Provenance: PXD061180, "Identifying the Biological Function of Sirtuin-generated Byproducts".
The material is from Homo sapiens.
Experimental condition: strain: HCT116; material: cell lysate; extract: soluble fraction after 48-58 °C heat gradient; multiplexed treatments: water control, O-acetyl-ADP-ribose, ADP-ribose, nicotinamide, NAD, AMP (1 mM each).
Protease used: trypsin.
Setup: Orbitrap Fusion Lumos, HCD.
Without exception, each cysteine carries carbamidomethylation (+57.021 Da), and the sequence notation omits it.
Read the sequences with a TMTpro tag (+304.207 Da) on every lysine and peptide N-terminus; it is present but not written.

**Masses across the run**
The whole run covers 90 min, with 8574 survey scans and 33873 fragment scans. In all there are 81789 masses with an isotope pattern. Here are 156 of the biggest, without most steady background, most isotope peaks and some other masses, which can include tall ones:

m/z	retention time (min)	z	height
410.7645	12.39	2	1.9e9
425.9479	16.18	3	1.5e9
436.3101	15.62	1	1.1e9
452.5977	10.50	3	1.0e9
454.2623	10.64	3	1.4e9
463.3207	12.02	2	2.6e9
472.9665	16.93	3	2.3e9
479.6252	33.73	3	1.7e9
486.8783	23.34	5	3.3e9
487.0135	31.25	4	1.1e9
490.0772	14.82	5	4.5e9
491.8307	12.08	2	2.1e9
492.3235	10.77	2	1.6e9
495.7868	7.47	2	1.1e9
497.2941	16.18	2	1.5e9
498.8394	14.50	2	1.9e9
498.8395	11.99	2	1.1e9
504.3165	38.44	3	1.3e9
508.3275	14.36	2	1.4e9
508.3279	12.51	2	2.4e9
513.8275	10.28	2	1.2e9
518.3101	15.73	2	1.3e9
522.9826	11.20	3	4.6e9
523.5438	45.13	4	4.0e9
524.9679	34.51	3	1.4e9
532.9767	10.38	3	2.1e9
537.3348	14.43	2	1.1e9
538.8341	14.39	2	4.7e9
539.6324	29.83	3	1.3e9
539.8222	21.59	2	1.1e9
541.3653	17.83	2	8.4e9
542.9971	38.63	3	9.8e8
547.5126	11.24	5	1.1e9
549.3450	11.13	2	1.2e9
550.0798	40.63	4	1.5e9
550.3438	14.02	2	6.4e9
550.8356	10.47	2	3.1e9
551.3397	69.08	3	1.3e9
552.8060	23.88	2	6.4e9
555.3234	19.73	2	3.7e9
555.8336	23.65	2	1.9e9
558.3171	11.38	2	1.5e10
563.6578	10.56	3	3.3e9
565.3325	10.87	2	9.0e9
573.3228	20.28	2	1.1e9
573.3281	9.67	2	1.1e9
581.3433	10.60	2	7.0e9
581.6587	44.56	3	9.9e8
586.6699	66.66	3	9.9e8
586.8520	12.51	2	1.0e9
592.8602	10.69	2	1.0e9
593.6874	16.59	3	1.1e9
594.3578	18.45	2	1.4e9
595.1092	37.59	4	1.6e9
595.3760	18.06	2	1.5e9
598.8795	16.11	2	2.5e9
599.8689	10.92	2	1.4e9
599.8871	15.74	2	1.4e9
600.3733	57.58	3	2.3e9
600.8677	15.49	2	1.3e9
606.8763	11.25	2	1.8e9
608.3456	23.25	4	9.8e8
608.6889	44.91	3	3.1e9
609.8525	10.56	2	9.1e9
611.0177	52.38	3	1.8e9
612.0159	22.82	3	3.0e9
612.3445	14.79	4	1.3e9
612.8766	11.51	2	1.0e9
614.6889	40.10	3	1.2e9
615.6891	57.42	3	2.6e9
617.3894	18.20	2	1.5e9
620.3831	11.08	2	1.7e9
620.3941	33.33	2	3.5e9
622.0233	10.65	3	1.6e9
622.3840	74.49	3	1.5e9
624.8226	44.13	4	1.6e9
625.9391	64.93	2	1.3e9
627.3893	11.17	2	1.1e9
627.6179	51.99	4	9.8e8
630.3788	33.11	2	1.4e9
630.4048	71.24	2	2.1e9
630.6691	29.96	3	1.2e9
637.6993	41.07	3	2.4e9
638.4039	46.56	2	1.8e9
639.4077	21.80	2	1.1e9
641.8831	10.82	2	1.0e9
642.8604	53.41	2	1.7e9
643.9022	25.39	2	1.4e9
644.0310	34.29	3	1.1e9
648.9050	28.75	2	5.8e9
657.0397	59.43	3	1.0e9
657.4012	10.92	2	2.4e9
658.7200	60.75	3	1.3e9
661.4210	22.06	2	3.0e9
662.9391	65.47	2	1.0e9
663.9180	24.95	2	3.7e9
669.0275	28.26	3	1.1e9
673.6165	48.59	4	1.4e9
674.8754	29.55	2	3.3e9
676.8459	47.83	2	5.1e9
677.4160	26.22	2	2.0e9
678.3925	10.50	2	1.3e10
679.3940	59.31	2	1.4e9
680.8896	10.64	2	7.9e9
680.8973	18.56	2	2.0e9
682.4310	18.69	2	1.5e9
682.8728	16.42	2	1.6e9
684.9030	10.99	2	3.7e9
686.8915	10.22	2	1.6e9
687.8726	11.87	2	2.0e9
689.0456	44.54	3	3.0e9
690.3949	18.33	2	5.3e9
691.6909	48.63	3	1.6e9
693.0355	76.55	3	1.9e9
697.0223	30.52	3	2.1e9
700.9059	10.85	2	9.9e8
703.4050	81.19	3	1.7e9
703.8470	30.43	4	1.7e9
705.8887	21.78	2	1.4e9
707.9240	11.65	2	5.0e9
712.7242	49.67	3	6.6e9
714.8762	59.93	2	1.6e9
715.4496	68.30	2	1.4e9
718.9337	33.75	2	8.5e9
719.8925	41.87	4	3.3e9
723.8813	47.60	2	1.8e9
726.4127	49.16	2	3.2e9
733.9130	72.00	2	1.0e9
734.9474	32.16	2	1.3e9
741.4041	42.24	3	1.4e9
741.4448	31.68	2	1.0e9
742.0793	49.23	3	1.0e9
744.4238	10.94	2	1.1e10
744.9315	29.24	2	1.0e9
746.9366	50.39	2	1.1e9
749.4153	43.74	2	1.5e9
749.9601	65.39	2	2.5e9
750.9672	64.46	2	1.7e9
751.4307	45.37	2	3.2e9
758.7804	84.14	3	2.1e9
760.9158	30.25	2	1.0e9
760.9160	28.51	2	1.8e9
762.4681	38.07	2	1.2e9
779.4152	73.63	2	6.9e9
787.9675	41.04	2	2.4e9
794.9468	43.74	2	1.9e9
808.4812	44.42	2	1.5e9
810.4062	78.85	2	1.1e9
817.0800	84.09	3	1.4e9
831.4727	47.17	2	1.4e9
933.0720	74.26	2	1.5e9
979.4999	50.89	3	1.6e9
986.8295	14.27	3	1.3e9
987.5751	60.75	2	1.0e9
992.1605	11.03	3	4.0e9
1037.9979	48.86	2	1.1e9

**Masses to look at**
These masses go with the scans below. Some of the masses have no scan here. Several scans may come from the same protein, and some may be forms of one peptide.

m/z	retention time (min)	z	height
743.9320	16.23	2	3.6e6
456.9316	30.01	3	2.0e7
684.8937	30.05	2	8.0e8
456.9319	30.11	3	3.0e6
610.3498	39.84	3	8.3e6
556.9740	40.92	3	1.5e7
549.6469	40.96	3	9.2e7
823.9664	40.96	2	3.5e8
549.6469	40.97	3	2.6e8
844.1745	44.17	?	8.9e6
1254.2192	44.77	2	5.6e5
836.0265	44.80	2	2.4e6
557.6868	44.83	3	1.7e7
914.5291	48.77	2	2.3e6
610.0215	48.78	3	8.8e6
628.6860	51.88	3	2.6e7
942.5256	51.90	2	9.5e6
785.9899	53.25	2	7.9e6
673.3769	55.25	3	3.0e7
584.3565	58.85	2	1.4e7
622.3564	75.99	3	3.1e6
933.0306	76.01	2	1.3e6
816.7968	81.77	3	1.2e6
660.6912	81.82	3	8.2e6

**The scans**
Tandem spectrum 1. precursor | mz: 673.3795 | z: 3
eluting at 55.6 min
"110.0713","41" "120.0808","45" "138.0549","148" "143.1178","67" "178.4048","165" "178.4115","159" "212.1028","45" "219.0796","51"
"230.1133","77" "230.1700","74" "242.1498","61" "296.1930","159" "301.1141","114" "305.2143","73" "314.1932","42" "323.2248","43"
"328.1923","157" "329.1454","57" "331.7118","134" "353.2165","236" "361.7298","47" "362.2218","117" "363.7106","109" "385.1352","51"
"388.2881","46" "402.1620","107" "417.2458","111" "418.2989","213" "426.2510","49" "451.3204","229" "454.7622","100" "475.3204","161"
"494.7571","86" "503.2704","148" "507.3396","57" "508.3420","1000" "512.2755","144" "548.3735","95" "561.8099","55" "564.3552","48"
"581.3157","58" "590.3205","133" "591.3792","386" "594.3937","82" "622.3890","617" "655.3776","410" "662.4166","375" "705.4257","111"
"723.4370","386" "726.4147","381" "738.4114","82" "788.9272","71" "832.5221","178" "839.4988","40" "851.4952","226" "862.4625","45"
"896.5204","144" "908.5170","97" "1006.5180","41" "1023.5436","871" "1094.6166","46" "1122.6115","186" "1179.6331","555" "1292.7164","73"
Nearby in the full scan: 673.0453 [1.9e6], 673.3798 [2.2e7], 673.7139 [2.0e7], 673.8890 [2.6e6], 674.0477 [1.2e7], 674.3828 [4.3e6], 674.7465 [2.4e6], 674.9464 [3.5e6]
Matched peaks:
- 451.3204: y(1)
- 508.3420: y(2)
- 655.3776: y(3)
- 328.1923: y(3)^2
- 726.4147: y(4)
- 363.7106: y(4)^2
- 839.4988: y(5)
- 896.5204: y(6)
- 418.2989: b(1)
- 475.3204: b(2)
- 622.3890: b(3)
- 723.4370: b(4)
- 851.4952: b(5)
- 908.5170: b(6)
- 1023.5436: b(7)
- 1122.6115: b(8)
- 1179.6331: b(9)
- 1292.7164: b(10)
- 591.3792: y(3)-64
- 296.1930: y(3)-64^2
- 662.4166: y(4)-64
- 331.7118: y(4)-64^2
- 832.5221: y(6)-64
- 705.4257: b(4)-18
- 1006.5180: b(7)-17
- 594.3937: a(3)
- 1094.6166: a(8)
- 212.1028: int TQ-18
- 219.0796: int AM(+15.99)
- 230.1133: int TQ
- 242.1498: int GLA
- 301.1141: int QGD
- 329.1454: int GDVG
- 402.1620: int TQGD
- 120.0808: immonium F
- 305.2143: tag ion
Shortlist: {"LGFTQGDVGLAM(+15.99)GK": "99%"}
From: POU domain, class 2, transcription factor 1 (POU2F1, P14859) (or a close relative)

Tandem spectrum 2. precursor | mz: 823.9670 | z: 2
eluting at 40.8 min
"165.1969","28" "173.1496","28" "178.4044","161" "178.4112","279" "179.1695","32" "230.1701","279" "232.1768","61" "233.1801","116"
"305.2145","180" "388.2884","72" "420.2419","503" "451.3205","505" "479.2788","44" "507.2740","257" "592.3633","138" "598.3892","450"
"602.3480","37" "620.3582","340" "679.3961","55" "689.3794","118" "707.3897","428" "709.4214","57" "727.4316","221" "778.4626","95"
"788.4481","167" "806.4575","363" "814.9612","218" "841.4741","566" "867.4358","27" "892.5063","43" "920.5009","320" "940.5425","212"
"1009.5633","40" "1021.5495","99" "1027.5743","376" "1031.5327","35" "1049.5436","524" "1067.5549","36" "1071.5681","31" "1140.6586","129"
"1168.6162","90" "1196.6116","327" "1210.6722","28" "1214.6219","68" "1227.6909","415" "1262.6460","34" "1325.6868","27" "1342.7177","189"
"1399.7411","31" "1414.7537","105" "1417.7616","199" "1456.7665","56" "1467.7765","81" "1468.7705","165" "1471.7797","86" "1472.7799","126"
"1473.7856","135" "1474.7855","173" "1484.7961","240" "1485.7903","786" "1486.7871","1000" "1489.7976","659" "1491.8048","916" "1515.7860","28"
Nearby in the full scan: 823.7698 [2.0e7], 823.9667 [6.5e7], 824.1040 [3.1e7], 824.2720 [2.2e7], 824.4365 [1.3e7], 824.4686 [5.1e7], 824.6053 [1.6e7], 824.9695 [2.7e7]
Matched peaks:
- 451.3205: y(1)
- 598.3892: y(2)
- 727.4316: y(3)
- 841.4741: y(4)
- 940.5425: y(5)
- 1027.5743: y(6)
- 1140.6586: y(7)
- 1227.6909: y(8)
- 420.2419: b(1)
- 507.2740: b(2)
- 620.3582: b(3)
- 707.3897: b(4)
- 806.4575: b(5)
- 920.5009: b(6)
- 1049.5436: b(7)
- 1196.6116: b(8)
- 709.4214: y(3)-18
- 1009.5633: y(6)-18
- 1210.6722: y(8)-17
- 602.3480: b(3)-18
- 689.3794: b(4)-18
- 788.4481: b(5)-18
- 1031.5327: b(7)-18
- 479.2788: a(2)
- 592.3633: a(3)
- 679.3961: a(4)
- 778.4626: a(5)
- 892.5063: a(6)
- 1021.5495: a(7)
- 1168.6162: a(8)
- 814.9612: prec-18^2
- 305.2145: tag ion
Shortlist: {"DSLSVNEFK": "99%"}
From: Protein S100-A13 (S100A13, Q99584)

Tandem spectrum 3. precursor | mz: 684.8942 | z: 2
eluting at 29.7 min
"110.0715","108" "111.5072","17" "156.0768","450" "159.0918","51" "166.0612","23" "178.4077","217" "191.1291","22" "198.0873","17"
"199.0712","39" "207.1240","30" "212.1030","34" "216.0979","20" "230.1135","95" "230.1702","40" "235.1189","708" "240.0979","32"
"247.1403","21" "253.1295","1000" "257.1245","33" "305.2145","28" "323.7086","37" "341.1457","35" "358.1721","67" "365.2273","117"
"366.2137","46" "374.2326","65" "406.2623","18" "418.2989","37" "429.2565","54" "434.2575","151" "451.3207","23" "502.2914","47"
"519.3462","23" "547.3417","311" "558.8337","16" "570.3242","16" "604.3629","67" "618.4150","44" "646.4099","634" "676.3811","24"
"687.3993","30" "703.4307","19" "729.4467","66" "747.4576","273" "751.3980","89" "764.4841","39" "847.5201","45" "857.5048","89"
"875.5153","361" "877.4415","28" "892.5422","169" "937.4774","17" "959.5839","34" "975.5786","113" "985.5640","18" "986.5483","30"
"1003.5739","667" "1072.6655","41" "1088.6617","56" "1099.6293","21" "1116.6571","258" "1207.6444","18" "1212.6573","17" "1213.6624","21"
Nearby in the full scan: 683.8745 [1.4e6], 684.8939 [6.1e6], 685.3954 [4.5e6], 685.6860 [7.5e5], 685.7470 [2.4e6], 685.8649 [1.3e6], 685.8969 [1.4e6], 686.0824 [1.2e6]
Matched peaks:
- 156.0768: y(1)
- 253.1295: y(2)
- 366.2137: y(3)
- 434.2575: b(1)
- 547.3417: b(2)
- 646.4099: b(3)
- 747.4576: b(4)
- 875.5153: b(5)
- 1003.5739: b(6)
- 1116.6571: b(7)
- 235.1189: y(2)-18
- 729.4467: b(4)-18
- 857.5048: b(5)-18
- 985.5640: b(6)-18
- 986.5483: b(6)-17
- 1099.6293: b(7)-17
- 406.2623: a(1)
- 519.3462: a(2)
- 618.4150: a(3)
- 847.5201: a(5)
- 975.5786: a(6)
- 1088.6617: a(7)
- 676.3811: prec-17^2
- 212.1030: int TQ-18
- 230.1135: int TQ
- 257.1245: int QQ
- 358.1721: int TQQ
- 110.0715: immonium H
- 305.2145: tag ion
Shortlist: {"ELVTQQLPH": "99%"}
From: Protein S100-A13 (S100A13, Q99584)

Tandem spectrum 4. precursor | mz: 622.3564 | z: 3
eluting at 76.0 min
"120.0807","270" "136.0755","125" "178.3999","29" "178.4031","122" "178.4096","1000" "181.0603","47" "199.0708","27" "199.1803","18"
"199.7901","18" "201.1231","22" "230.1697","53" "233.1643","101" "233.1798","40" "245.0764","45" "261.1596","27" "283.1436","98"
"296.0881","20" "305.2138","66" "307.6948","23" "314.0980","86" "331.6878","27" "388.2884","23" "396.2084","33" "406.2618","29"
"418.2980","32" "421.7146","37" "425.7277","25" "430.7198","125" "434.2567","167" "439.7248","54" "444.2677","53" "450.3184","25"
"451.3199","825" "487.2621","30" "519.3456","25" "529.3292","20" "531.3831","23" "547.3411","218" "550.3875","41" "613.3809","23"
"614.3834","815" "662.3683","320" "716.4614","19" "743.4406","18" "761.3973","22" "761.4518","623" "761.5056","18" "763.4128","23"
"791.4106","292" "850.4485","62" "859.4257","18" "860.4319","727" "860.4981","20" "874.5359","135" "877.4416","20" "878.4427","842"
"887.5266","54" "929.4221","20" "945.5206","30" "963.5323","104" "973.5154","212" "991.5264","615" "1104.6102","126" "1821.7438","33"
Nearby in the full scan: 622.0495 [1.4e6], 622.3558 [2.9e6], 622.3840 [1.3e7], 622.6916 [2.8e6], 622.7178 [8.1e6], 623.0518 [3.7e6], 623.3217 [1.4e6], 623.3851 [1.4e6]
Matched peaks:
- 451.3199: y(1)
- 614.3834: y(2)
- 307.6948: y(2)^2
- 761.4518: y(3)
- 874.5359: y(4)
- 434.2567: b(1)
- 547.3411: b(2)
- 662.3683: b(3)
- 791.4106: b(4)
- 878.4427: b(5)
- 991.5264: b(6)
- 1104.6102: b(7)
- 743.4406: y(3)-18
- 529.3292: b(2)-18
- 860.4319: b(5)-18
- 973.5154: b(6)-18
- 406.2618: a(1)
- 519.3456: a(2)
- 763.4128: a(4)
- 850.4485: a(5)
- 963.5323: a(6)
- 201.1231: int SL
- 233.1643: int IF-28
- 245.0764: int DE
- 261.1596: int IF
- 120.0807: immonium F
- 136.0755: immonium Y
- 305.2138: tag ion
Shortlist: {"EIDESLIFYK": "99%"}
From: Isoform 2 of Mesothelin (MSLN, Q13421-3) (or a close relative)

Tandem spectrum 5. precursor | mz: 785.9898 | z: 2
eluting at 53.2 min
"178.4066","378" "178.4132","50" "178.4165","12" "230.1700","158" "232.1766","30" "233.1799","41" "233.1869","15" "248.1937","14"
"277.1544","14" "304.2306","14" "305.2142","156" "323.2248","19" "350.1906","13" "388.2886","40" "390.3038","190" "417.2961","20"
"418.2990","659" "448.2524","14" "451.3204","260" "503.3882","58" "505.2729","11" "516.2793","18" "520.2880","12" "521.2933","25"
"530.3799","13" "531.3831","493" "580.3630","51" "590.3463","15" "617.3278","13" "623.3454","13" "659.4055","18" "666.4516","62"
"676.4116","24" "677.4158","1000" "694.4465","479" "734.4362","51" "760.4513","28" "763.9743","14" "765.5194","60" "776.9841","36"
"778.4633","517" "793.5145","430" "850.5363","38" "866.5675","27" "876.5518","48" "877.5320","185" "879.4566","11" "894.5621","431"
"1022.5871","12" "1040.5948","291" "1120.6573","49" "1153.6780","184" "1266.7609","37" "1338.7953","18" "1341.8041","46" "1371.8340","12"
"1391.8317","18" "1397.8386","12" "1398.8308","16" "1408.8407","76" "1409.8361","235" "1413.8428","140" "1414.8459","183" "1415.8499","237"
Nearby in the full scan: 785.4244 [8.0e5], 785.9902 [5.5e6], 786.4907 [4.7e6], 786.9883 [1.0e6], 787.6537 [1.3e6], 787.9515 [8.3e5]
Matched peaks:
- 451.3204: y(1)
- 580.3630: y(2)
- 677.4158: y(3)
- 778.4633: y(4)
- 877.5320: y(5)
- 1040.5948: y(6)
- 1153.6780: y(7)
- 418.2990: b(1)
- 531.3831: b(2)
- 694.4465: b(3)
- 793.5145: b(4)
- 894.5621: b(5)
- 1120.6573: b(7)
- 659.4055: y(3)-18
- 760.4513: y(4)-18
- 1022.5871: y(6)-18
- 876.5518: b(5)-18
- 390.3038: a(1)
- 503.3882: a(2)
- 666.4516: a(3)
- 765.5194: a(4)
- 866.5675: a(5)
- 776.9841: prec-18^2
- 277.1544: int IY
- 305.2142: tag ion
Shortlist: {"LIYVTPEK": "90%", "LLYVTPEK": "10%"}
I/L variants: identical fragment masses.
From: ATP-dependent DNA helicase Q1 (RECQL, P46063) (or a close relative)

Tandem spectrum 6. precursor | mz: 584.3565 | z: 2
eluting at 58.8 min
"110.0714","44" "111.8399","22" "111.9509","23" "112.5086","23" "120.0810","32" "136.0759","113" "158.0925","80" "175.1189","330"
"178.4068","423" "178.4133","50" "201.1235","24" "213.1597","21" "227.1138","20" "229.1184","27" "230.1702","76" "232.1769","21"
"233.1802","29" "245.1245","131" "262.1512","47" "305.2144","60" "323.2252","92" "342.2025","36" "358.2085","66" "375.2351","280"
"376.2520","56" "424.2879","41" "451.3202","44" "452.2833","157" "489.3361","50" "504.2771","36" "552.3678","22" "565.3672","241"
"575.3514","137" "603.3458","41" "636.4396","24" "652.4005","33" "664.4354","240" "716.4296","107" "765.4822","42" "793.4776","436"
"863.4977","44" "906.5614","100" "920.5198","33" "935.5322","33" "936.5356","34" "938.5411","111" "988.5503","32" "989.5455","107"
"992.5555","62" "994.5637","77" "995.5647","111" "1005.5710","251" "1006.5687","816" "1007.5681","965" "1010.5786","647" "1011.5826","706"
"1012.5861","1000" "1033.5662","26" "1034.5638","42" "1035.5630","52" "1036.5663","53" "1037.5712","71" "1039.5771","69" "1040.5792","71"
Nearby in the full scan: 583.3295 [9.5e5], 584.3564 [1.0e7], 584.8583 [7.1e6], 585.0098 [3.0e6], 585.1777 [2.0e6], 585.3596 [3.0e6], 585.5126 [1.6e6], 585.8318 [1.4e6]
Matched peaks:
- 175.1189: y(1)
- 262.1512: y(2)
- 375.2351: y(3)
- 504.2771: y(4)
- 603.3458: y(5)
- 716.4296: y(6)
- 452.2833: b(1)
- 565.3672: b(2)
- 664.4354: b(3)
- 793.4776: b(4)
- 906.5614: b(5)
- 158.0925: y(1)-17
- 245.1245: y(2)-17
- 358.2085: y(3)-17
- 424.2879: a(1)
- 636.4396: a(3)
- 765.4822: a(4)
- 575.3514: prec-18^2
- 342.2025: int LVE
- 120.0810: immonium F
- 305.2144: tag ion
Shortlist: {"FLVEISR": "45%", "FLEVISR": "30%", "none of these": "25%"}
The peaks leave doubt about the order of one residue pair.

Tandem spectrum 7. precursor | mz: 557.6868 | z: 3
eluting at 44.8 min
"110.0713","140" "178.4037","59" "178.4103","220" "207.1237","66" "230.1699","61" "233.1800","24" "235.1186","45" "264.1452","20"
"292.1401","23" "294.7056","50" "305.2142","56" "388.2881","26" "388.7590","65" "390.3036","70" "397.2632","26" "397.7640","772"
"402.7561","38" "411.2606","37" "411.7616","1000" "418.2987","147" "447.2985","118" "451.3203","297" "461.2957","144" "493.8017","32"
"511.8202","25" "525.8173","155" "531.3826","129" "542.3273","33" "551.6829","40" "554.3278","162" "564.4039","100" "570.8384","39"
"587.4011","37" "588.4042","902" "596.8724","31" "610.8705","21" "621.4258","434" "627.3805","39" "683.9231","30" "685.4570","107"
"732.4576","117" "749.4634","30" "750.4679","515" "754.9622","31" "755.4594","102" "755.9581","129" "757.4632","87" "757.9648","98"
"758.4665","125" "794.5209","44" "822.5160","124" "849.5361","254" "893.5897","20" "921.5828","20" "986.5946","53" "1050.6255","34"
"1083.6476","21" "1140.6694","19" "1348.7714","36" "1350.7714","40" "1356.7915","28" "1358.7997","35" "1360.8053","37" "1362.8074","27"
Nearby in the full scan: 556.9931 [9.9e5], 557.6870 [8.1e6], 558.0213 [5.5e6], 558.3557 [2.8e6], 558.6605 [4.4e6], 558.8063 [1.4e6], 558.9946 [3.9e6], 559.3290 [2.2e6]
Matched peaks:
- 451.3203: y(1)
- 564.4039: y(2)
- 621.4258: y(3)
- 750.4679: y(4)
- 849.5361: y(5)
- 986.5946: y(6)
- 493.8017: y(6)^2
- 1083.6476: y(7)
- 542.3273: y(7)^2
- 1140.6694: y(8)
- 570.8384: y(8)^2
- 627.3805: y(9)^2
- 418.2987: b(1)
- 531.3826: b(2)
- 588.4042: b(3)
- 685.4570: b(4)
- 822.5160: b(5)
- 411.7616: b(5)^2
- 921.5828: b(6)
- 461.2957: b(6)^2
- 1050.6255: b(7)
- 525.8173: b(7)^2
- 554.3278: b(8)^2
- 610.8705: b(9)^2
- 732.4576: y(4)-18
- 402.7561: b(5)-18^2
- 390.3036: a(1)
- 794.5209: a(5)
- 893.5897: a(6)
- 551.6829: prec-18^3
- 207.1237: int PH-28
- 235.1186: int PH
- 292.1401: int GPH
- 110.0713: immonium H
- 305.2142: tag ion
Shortlist: {"LLGPHVEGLK": "99%"}
From: Isoform 2 of Mesothelin (MSLN, Q13421-3) (or a close relative)

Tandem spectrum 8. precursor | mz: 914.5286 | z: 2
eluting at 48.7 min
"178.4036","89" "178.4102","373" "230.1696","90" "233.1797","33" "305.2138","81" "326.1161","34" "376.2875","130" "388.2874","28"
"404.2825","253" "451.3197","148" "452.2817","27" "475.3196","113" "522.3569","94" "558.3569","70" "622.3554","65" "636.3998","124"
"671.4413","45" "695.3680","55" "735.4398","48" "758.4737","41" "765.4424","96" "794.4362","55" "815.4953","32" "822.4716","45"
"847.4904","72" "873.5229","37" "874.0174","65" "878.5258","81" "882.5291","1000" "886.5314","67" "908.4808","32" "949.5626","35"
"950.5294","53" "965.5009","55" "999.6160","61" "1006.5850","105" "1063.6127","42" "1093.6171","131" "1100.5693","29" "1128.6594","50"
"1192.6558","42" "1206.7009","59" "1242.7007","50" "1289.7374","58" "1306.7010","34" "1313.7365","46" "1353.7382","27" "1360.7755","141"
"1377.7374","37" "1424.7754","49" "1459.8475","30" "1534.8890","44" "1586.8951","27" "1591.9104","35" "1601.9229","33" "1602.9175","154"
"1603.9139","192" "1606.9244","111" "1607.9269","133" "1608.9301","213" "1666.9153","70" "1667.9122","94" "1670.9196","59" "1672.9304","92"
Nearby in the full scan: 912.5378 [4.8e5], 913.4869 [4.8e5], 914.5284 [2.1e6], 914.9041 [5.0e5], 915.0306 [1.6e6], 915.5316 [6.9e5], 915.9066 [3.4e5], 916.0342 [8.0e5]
Matched peaks:
- 451.3197: y(1)
- 522.3569: y(2)
- 636.3998: y(3)
- 765.4424: y(4)
- 878.5258: y(5)
- 949.5626: y(6)
- 1006.5850: y(7)
- 1093.6171: y(8)
- 1206.7009: y(9)
- 1353.7382: y(10)
- 1424.7754: y(11)
- 404.2825: b(1)
- 475.3196: b(2)
- 622.3554: b(3)
- 735.4398: b(4)
- 822.4716: b(5)
- 950.5294: b(7)
- 1063.6127: b(8)
- 1192.6558: b(9)
- 1306.7010: b(10)
- 1377.7374: b(11)
- 1289.7374: y(10)-64
- 1360.7755: y(11)-64
- 558.3569: b(3)-64
- 671.4413: b(4)-64
- 758.4737: b(5)-64
- 815.4953: b(6)-64
- 886.5314: b(7)-64
- 999.6160: b(8)-64
- 1128.6594: b(9)-64
- 1242.7007: b(10)-64
- 1313.7365: b(11)-64
- 376.2875: a(1)
- 882.5291: prec-64^2
- 305.2138: tag ion
Shortlist: {"VAM(+15.99)LSGALENAK": "99%"}
From: Centrosomal protein POC5 (POC5, Q8NA72)

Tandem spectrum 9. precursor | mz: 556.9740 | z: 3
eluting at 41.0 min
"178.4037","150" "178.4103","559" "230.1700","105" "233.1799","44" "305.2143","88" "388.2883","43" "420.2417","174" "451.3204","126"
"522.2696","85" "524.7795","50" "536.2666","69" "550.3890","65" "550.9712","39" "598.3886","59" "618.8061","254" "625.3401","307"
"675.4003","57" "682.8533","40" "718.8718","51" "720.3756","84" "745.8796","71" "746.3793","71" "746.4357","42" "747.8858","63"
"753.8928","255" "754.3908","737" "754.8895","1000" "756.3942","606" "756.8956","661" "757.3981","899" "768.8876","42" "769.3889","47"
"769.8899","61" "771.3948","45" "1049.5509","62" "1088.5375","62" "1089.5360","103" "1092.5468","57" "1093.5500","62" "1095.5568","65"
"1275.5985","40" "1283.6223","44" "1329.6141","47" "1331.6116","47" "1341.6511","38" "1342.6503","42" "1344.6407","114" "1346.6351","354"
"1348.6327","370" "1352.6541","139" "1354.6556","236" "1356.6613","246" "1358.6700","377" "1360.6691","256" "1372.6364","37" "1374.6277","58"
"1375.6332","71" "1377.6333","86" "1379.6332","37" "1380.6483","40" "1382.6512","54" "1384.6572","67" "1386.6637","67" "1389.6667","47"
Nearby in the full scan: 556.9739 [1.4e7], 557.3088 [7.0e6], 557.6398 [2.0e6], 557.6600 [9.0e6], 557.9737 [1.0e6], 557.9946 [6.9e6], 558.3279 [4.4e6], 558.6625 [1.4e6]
Matched peaks: nothing assigned
Shortlist: no reliable match

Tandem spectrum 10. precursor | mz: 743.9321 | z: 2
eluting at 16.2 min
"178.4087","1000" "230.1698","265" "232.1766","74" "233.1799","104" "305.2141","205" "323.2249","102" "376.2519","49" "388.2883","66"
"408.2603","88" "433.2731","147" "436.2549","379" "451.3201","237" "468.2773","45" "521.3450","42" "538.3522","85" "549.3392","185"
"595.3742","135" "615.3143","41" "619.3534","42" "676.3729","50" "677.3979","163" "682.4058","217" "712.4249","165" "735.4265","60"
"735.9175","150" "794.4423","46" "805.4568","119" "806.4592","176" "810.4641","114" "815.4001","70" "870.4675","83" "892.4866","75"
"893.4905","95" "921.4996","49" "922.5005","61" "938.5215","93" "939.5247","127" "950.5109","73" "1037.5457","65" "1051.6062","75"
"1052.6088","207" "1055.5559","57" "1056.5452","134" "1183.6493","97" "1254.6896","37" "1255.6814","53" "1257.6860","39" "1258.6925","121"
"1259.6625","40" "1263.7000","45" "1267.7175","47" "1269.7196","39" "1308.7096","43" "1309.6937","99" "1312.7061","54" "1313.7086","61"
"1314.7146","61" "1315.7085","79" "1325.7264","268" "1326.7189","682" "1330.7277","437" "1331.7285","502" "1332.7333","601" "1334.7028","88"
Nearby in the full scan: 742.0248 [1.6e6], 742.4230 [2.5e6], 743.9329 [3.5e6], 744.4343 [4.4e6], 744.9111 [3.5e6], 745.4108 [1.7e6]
Matched peaks:
- 451.3201: y(1)
- 538.3522: y(2)
- 595.3742: y(3)
- 682.4058: y(4)
- 810.4641: y(5)
- 938.5215: y(6)
- 1051.6062: y(7)
- 436.2549: b(1)
- 549.3392: b(2)
- 677.3979: b(3)
- 805.4568: b(4)
- 892.4866: b(5)
- 921.4996: y(6)-17
- 408.2603: a(1)
- 521.3450: a(2)
- 305.2141: tag ion
Shortlist: {"MLQQSGSK": "99%"}
From: ATP-dependent DNA helicase Q1 (RECQL, P46063)

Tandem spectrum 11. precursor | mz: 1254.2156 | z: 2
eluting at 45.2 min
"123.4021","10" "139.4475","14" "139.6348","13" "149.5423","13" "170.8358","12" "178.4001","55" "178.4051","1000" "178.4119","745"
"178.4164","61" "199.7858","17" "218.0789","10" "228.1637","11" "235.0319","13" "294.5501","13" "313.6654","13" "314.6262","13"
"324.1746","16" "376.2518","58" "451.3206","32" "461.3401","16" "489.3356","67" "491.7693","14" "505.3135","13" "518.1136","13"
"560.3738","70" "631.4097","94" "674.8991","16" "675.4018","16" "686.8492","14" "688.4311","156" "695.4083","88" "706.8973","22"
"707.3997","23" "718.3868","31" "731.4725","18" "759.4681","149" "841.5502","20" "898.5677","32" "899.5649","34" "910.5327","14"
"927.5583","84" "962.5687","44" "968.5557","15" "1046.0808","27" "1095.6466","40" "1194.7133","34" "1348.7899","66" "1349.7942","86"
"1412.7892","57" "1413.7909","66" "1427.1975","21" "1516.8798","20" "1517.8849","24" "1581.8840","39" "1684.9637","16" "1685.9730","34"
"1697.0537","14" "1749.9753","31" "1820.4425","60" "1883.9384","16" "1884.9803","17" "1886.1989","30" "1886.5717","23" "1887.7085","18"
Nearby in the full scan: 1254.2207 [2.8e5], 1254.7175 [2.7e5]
Matched peaks:
- 451.3206: y(1)
- 695.4083: y(3)
- 962.5687: y(6)
- 1412.7892: y(11)
- 706.8973: y(11)^2
- 376.2518: b(1)
- 489.3356: b(2)
- 560.3738: b(3)
- 688.4311: b(4)
- 759.4681: b(5)
- 927.5583: b(7)
- 1095.6466: b(9)
- 631.4097: y(3)-64
- 841.5502: y(5)-64
- 898.5677: y(6)-64
- 1194.7133: y(9)-64
- 1348.7899: y(11)-64
- 674.8991: y(11)-64^2
- 1516.8798: y(13)-64
- 1684.9637: y(15)-64
- 910.5327: b(7)-17
- 461.3401: a(2)
- 731.4725: a(5)
- 899.5649: a(7)
- 675.4018: y(11)-64^2 isotope
- 707.3997: y(11)^2 isotope
- 1349.7942: y(11)-64 isotope
- 1413.7909: y(11) isotope
- 1517.8849: y(13)-64 isotope
Shortlist: {"ALAQAPAPAPGPAQGPLPM(+15.99)K": "99%"}
From: Specifically androgen-regulated gene protein (SARG, Q9BW04)

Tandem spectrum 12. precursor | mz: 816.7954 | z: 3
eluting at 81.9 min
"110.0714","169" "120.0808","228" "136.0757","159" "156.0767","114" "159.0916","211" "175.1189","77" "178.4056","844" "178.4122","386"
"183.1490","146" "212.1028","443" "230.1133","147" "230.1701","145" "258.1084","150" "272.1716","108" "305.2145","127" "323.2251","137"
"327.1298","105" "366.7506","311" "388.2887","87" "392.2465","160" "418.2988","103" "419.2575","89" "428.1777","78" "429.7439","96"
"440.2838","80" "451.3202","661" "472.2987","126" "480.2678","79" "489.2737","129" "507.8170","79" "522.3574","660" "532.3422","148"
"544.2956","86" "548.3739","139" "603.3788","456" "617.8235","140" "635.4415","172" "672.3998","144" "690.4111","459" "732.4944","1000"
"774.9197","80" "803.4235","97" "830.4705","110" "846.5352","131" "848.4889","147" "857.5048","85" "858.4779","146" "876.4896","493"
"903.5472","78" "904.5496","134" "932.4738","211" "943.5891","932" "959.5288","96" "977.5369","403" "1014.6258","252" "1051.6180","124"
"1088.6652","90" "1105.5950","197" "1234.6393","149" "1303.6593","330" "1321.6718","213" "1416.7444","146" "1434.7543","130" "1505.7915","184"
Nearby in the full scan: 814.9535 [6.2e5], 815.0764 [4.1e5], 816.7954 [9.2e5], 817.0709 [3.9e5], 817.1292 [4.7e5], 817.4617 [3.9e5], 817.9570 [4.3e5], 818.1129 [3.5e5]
Matched peaks:
- 451.3202: y(1)
- 522.3574: y(2)
- 635.4415: y(3)
- 732.4944: y(4)
- 366.7506: y(4)^2
- 846.5352: y(5)
- 943.5891: y(6)
- 472.2987: y(6)^2
- 1014.6258: y(7)
- 507.8170: y(7)^2
- 672.3998: y(10)^2
- 419.2575: b(1)
- 532.3422: b(2)
- 603.3788: b(3)
- 690.4111: b(4)
- 876.4896: b(5)
- 977.5369: b(6)
- 1105.5950: b(7)
- 1234.6393: b(8)
- 1321.6718: b(9)
- 1434.7543: b(10)
- 1505.7915: b(11)
- 858.4779: b(5)-18
- 959.5288: b(6)-18
- 1303.6593: b(9)-18
- 1416.7444: b(10)-18
- 212.1028: int PN
- 230.1133: int TQ
- 258.1084: int QE
- 159.0916: immonium W
- 305.2145: tag ion
Shortlist: {"NLASWTQESIAPNPLAK": "99%"}
From: Protein OSCP1 (OSCP1, Q8WVF1)

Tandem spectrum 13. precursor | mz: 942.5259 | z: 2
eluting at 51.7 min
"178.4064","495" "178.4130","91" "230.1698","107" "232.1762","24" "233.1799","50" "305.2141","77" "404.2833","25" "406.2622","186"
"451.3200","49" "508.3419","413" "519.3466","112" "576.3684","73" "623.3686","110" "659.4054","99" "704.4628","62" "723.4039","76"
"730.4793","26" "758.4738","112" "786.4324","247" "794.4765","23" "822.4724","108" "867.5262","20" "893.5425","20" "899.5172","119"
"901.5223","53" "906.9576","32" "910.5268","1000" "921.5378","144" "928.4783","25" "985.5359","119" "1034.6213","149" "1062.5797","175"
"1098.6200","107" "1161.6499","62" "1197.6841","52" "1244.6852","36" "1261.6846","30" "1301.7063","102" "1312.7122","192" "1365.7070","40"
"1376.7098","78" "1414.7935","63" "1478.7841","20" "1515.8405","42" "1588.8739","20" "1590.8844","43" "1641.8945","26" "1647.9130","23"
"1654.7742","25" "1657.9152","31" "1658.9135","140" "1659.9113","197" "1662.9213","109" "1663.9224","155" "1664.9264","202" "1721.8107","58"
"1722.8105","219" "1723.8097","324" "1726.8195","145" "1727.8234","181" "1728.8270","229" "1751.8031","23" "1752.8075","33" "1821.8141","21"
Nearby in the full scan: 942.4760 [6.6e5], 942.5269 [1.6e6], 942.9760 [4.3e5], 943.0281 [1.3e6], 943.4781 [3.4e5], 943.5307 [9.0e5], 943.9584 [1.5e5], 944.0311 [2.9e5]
Matched peaks:
- 451.3200: y(1)
- 508.3419: y(2)
- 623.3686: y(3)
- 786.4324: y(4)
- 899.5172: y(5)
- 1062.5797: y(6)
- 1161.6499: y(7)
- 1365.7070: y(9)
- 1478.7841: y(10)
- 406.2622: b(1)
- 519.3466: b(2)
- 576.3684: b(3)
- 723.4039: b(4)
- 822.4724: b(5)
- 985.5359: b(6)
- 1098.6200: b(7)
- 1261.6846: b(8)
- 1376.7098: b(9)
- 1244.6852: y(8)-64
- 1301.7063: y(9)-64
- 1414.7935: y(10)-64
- 659.4054: b(4)-64
- 758.4738: b(5)-64
- 921.5378: b(6)-64
- 1034.6213: b(7)-64
- 1197.6841: b(8)-64
- 1312.7122: b(9)-64
- 794.4765: a(5)
- 910.5268: prec-64^2
- 305.2141: tag ion
Shortlist: {"TLGM(+15.99)VYIYDGK": "99%"}
From: Integrin alpha-V (ITGAV, P06756)

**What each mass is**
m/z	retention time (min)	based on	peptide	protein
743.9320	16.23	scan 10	MLQQSGSK	RECQL
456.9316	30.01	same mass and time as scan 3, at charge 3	ELVTQQLPH	S100A13
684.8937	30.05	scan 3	ELVTQQLPH	S100A13
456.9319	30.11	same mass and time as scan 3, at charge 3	ELVTQQLPH	S100A13
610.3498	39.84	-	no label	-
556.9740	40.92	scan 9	no label	-
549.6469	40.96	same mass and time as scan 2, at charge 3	DSLSVNEFK	S100A13
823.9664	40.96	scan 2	DSLSVNEFK	S100A13
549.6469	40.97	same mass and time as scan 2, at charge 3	DSLSVNEFK	S100A13
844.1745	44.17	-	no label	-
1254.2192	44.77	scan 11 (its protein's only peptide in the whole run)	ALAQAPAPAPGPAQGPLPM(+15.99)K	SARG (rests on one peptide)
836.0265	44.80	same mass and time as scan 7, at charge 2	LLGPHVEGLK	MSLN (or a close relative)
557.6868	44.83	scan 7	LLGPHVEGLK	MSLN (or a close relative)
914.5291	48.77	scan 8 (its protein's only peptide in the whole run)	VAM(+15.99)LSGALENAK	POC5 (rests on one peptide)
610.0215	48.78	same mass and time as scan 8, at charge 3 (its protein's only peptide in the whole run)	VAM(+15.99)LSGALENAK	POC5 (rests on one peptide)
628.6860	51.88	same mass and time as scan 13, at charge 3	TLGM(+15.99)VYIYDGK	ITGAV
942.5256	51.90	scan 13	TLGM(+15.99)VYIYDGK	ITGAV
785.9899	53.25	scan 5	LIYVTPEK	RECQL (or a close relative)
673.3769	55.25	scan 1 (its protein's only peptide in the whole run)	LGFTQGDVGLAM(+15.99)GK	POU2F1 (or a close relative) (rests on one peptide)
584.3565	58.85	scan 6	FLVEISR (only a guess)	-
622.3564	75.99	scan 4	EIDESLIFYK	MSLN (or a close relative)
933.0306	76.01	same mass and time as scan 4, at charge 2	EIDESLIFYK	MSLN (or a close relative)
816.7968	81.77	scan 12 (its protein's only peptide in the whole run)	NLASWTQESIAPNPLAK	OSCP1 (rests on one peptide)
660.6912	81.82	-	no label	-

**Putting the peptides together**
- Scans 2 and 3: 2 peptides of Protein S100-A13 (S100A13, Q99584). These scans cover residues 31-48 of its 98 residues.
- Scans 4 and 7: 2 peptides of Isoform 2 of Mesothelin (MSLN, Q13421-3). These scans cover residues 310-319 and 542-551 of its 622 residues. Each could also come from a close relative.
- Scans 5 and 10: 2 peptides of ATP-dependent DNA helicase Q1 (RECQL, P46063). These scans cover residues 186-193 and 630-637 of its 649 residues. 1 of the peptides could also come from a close relative.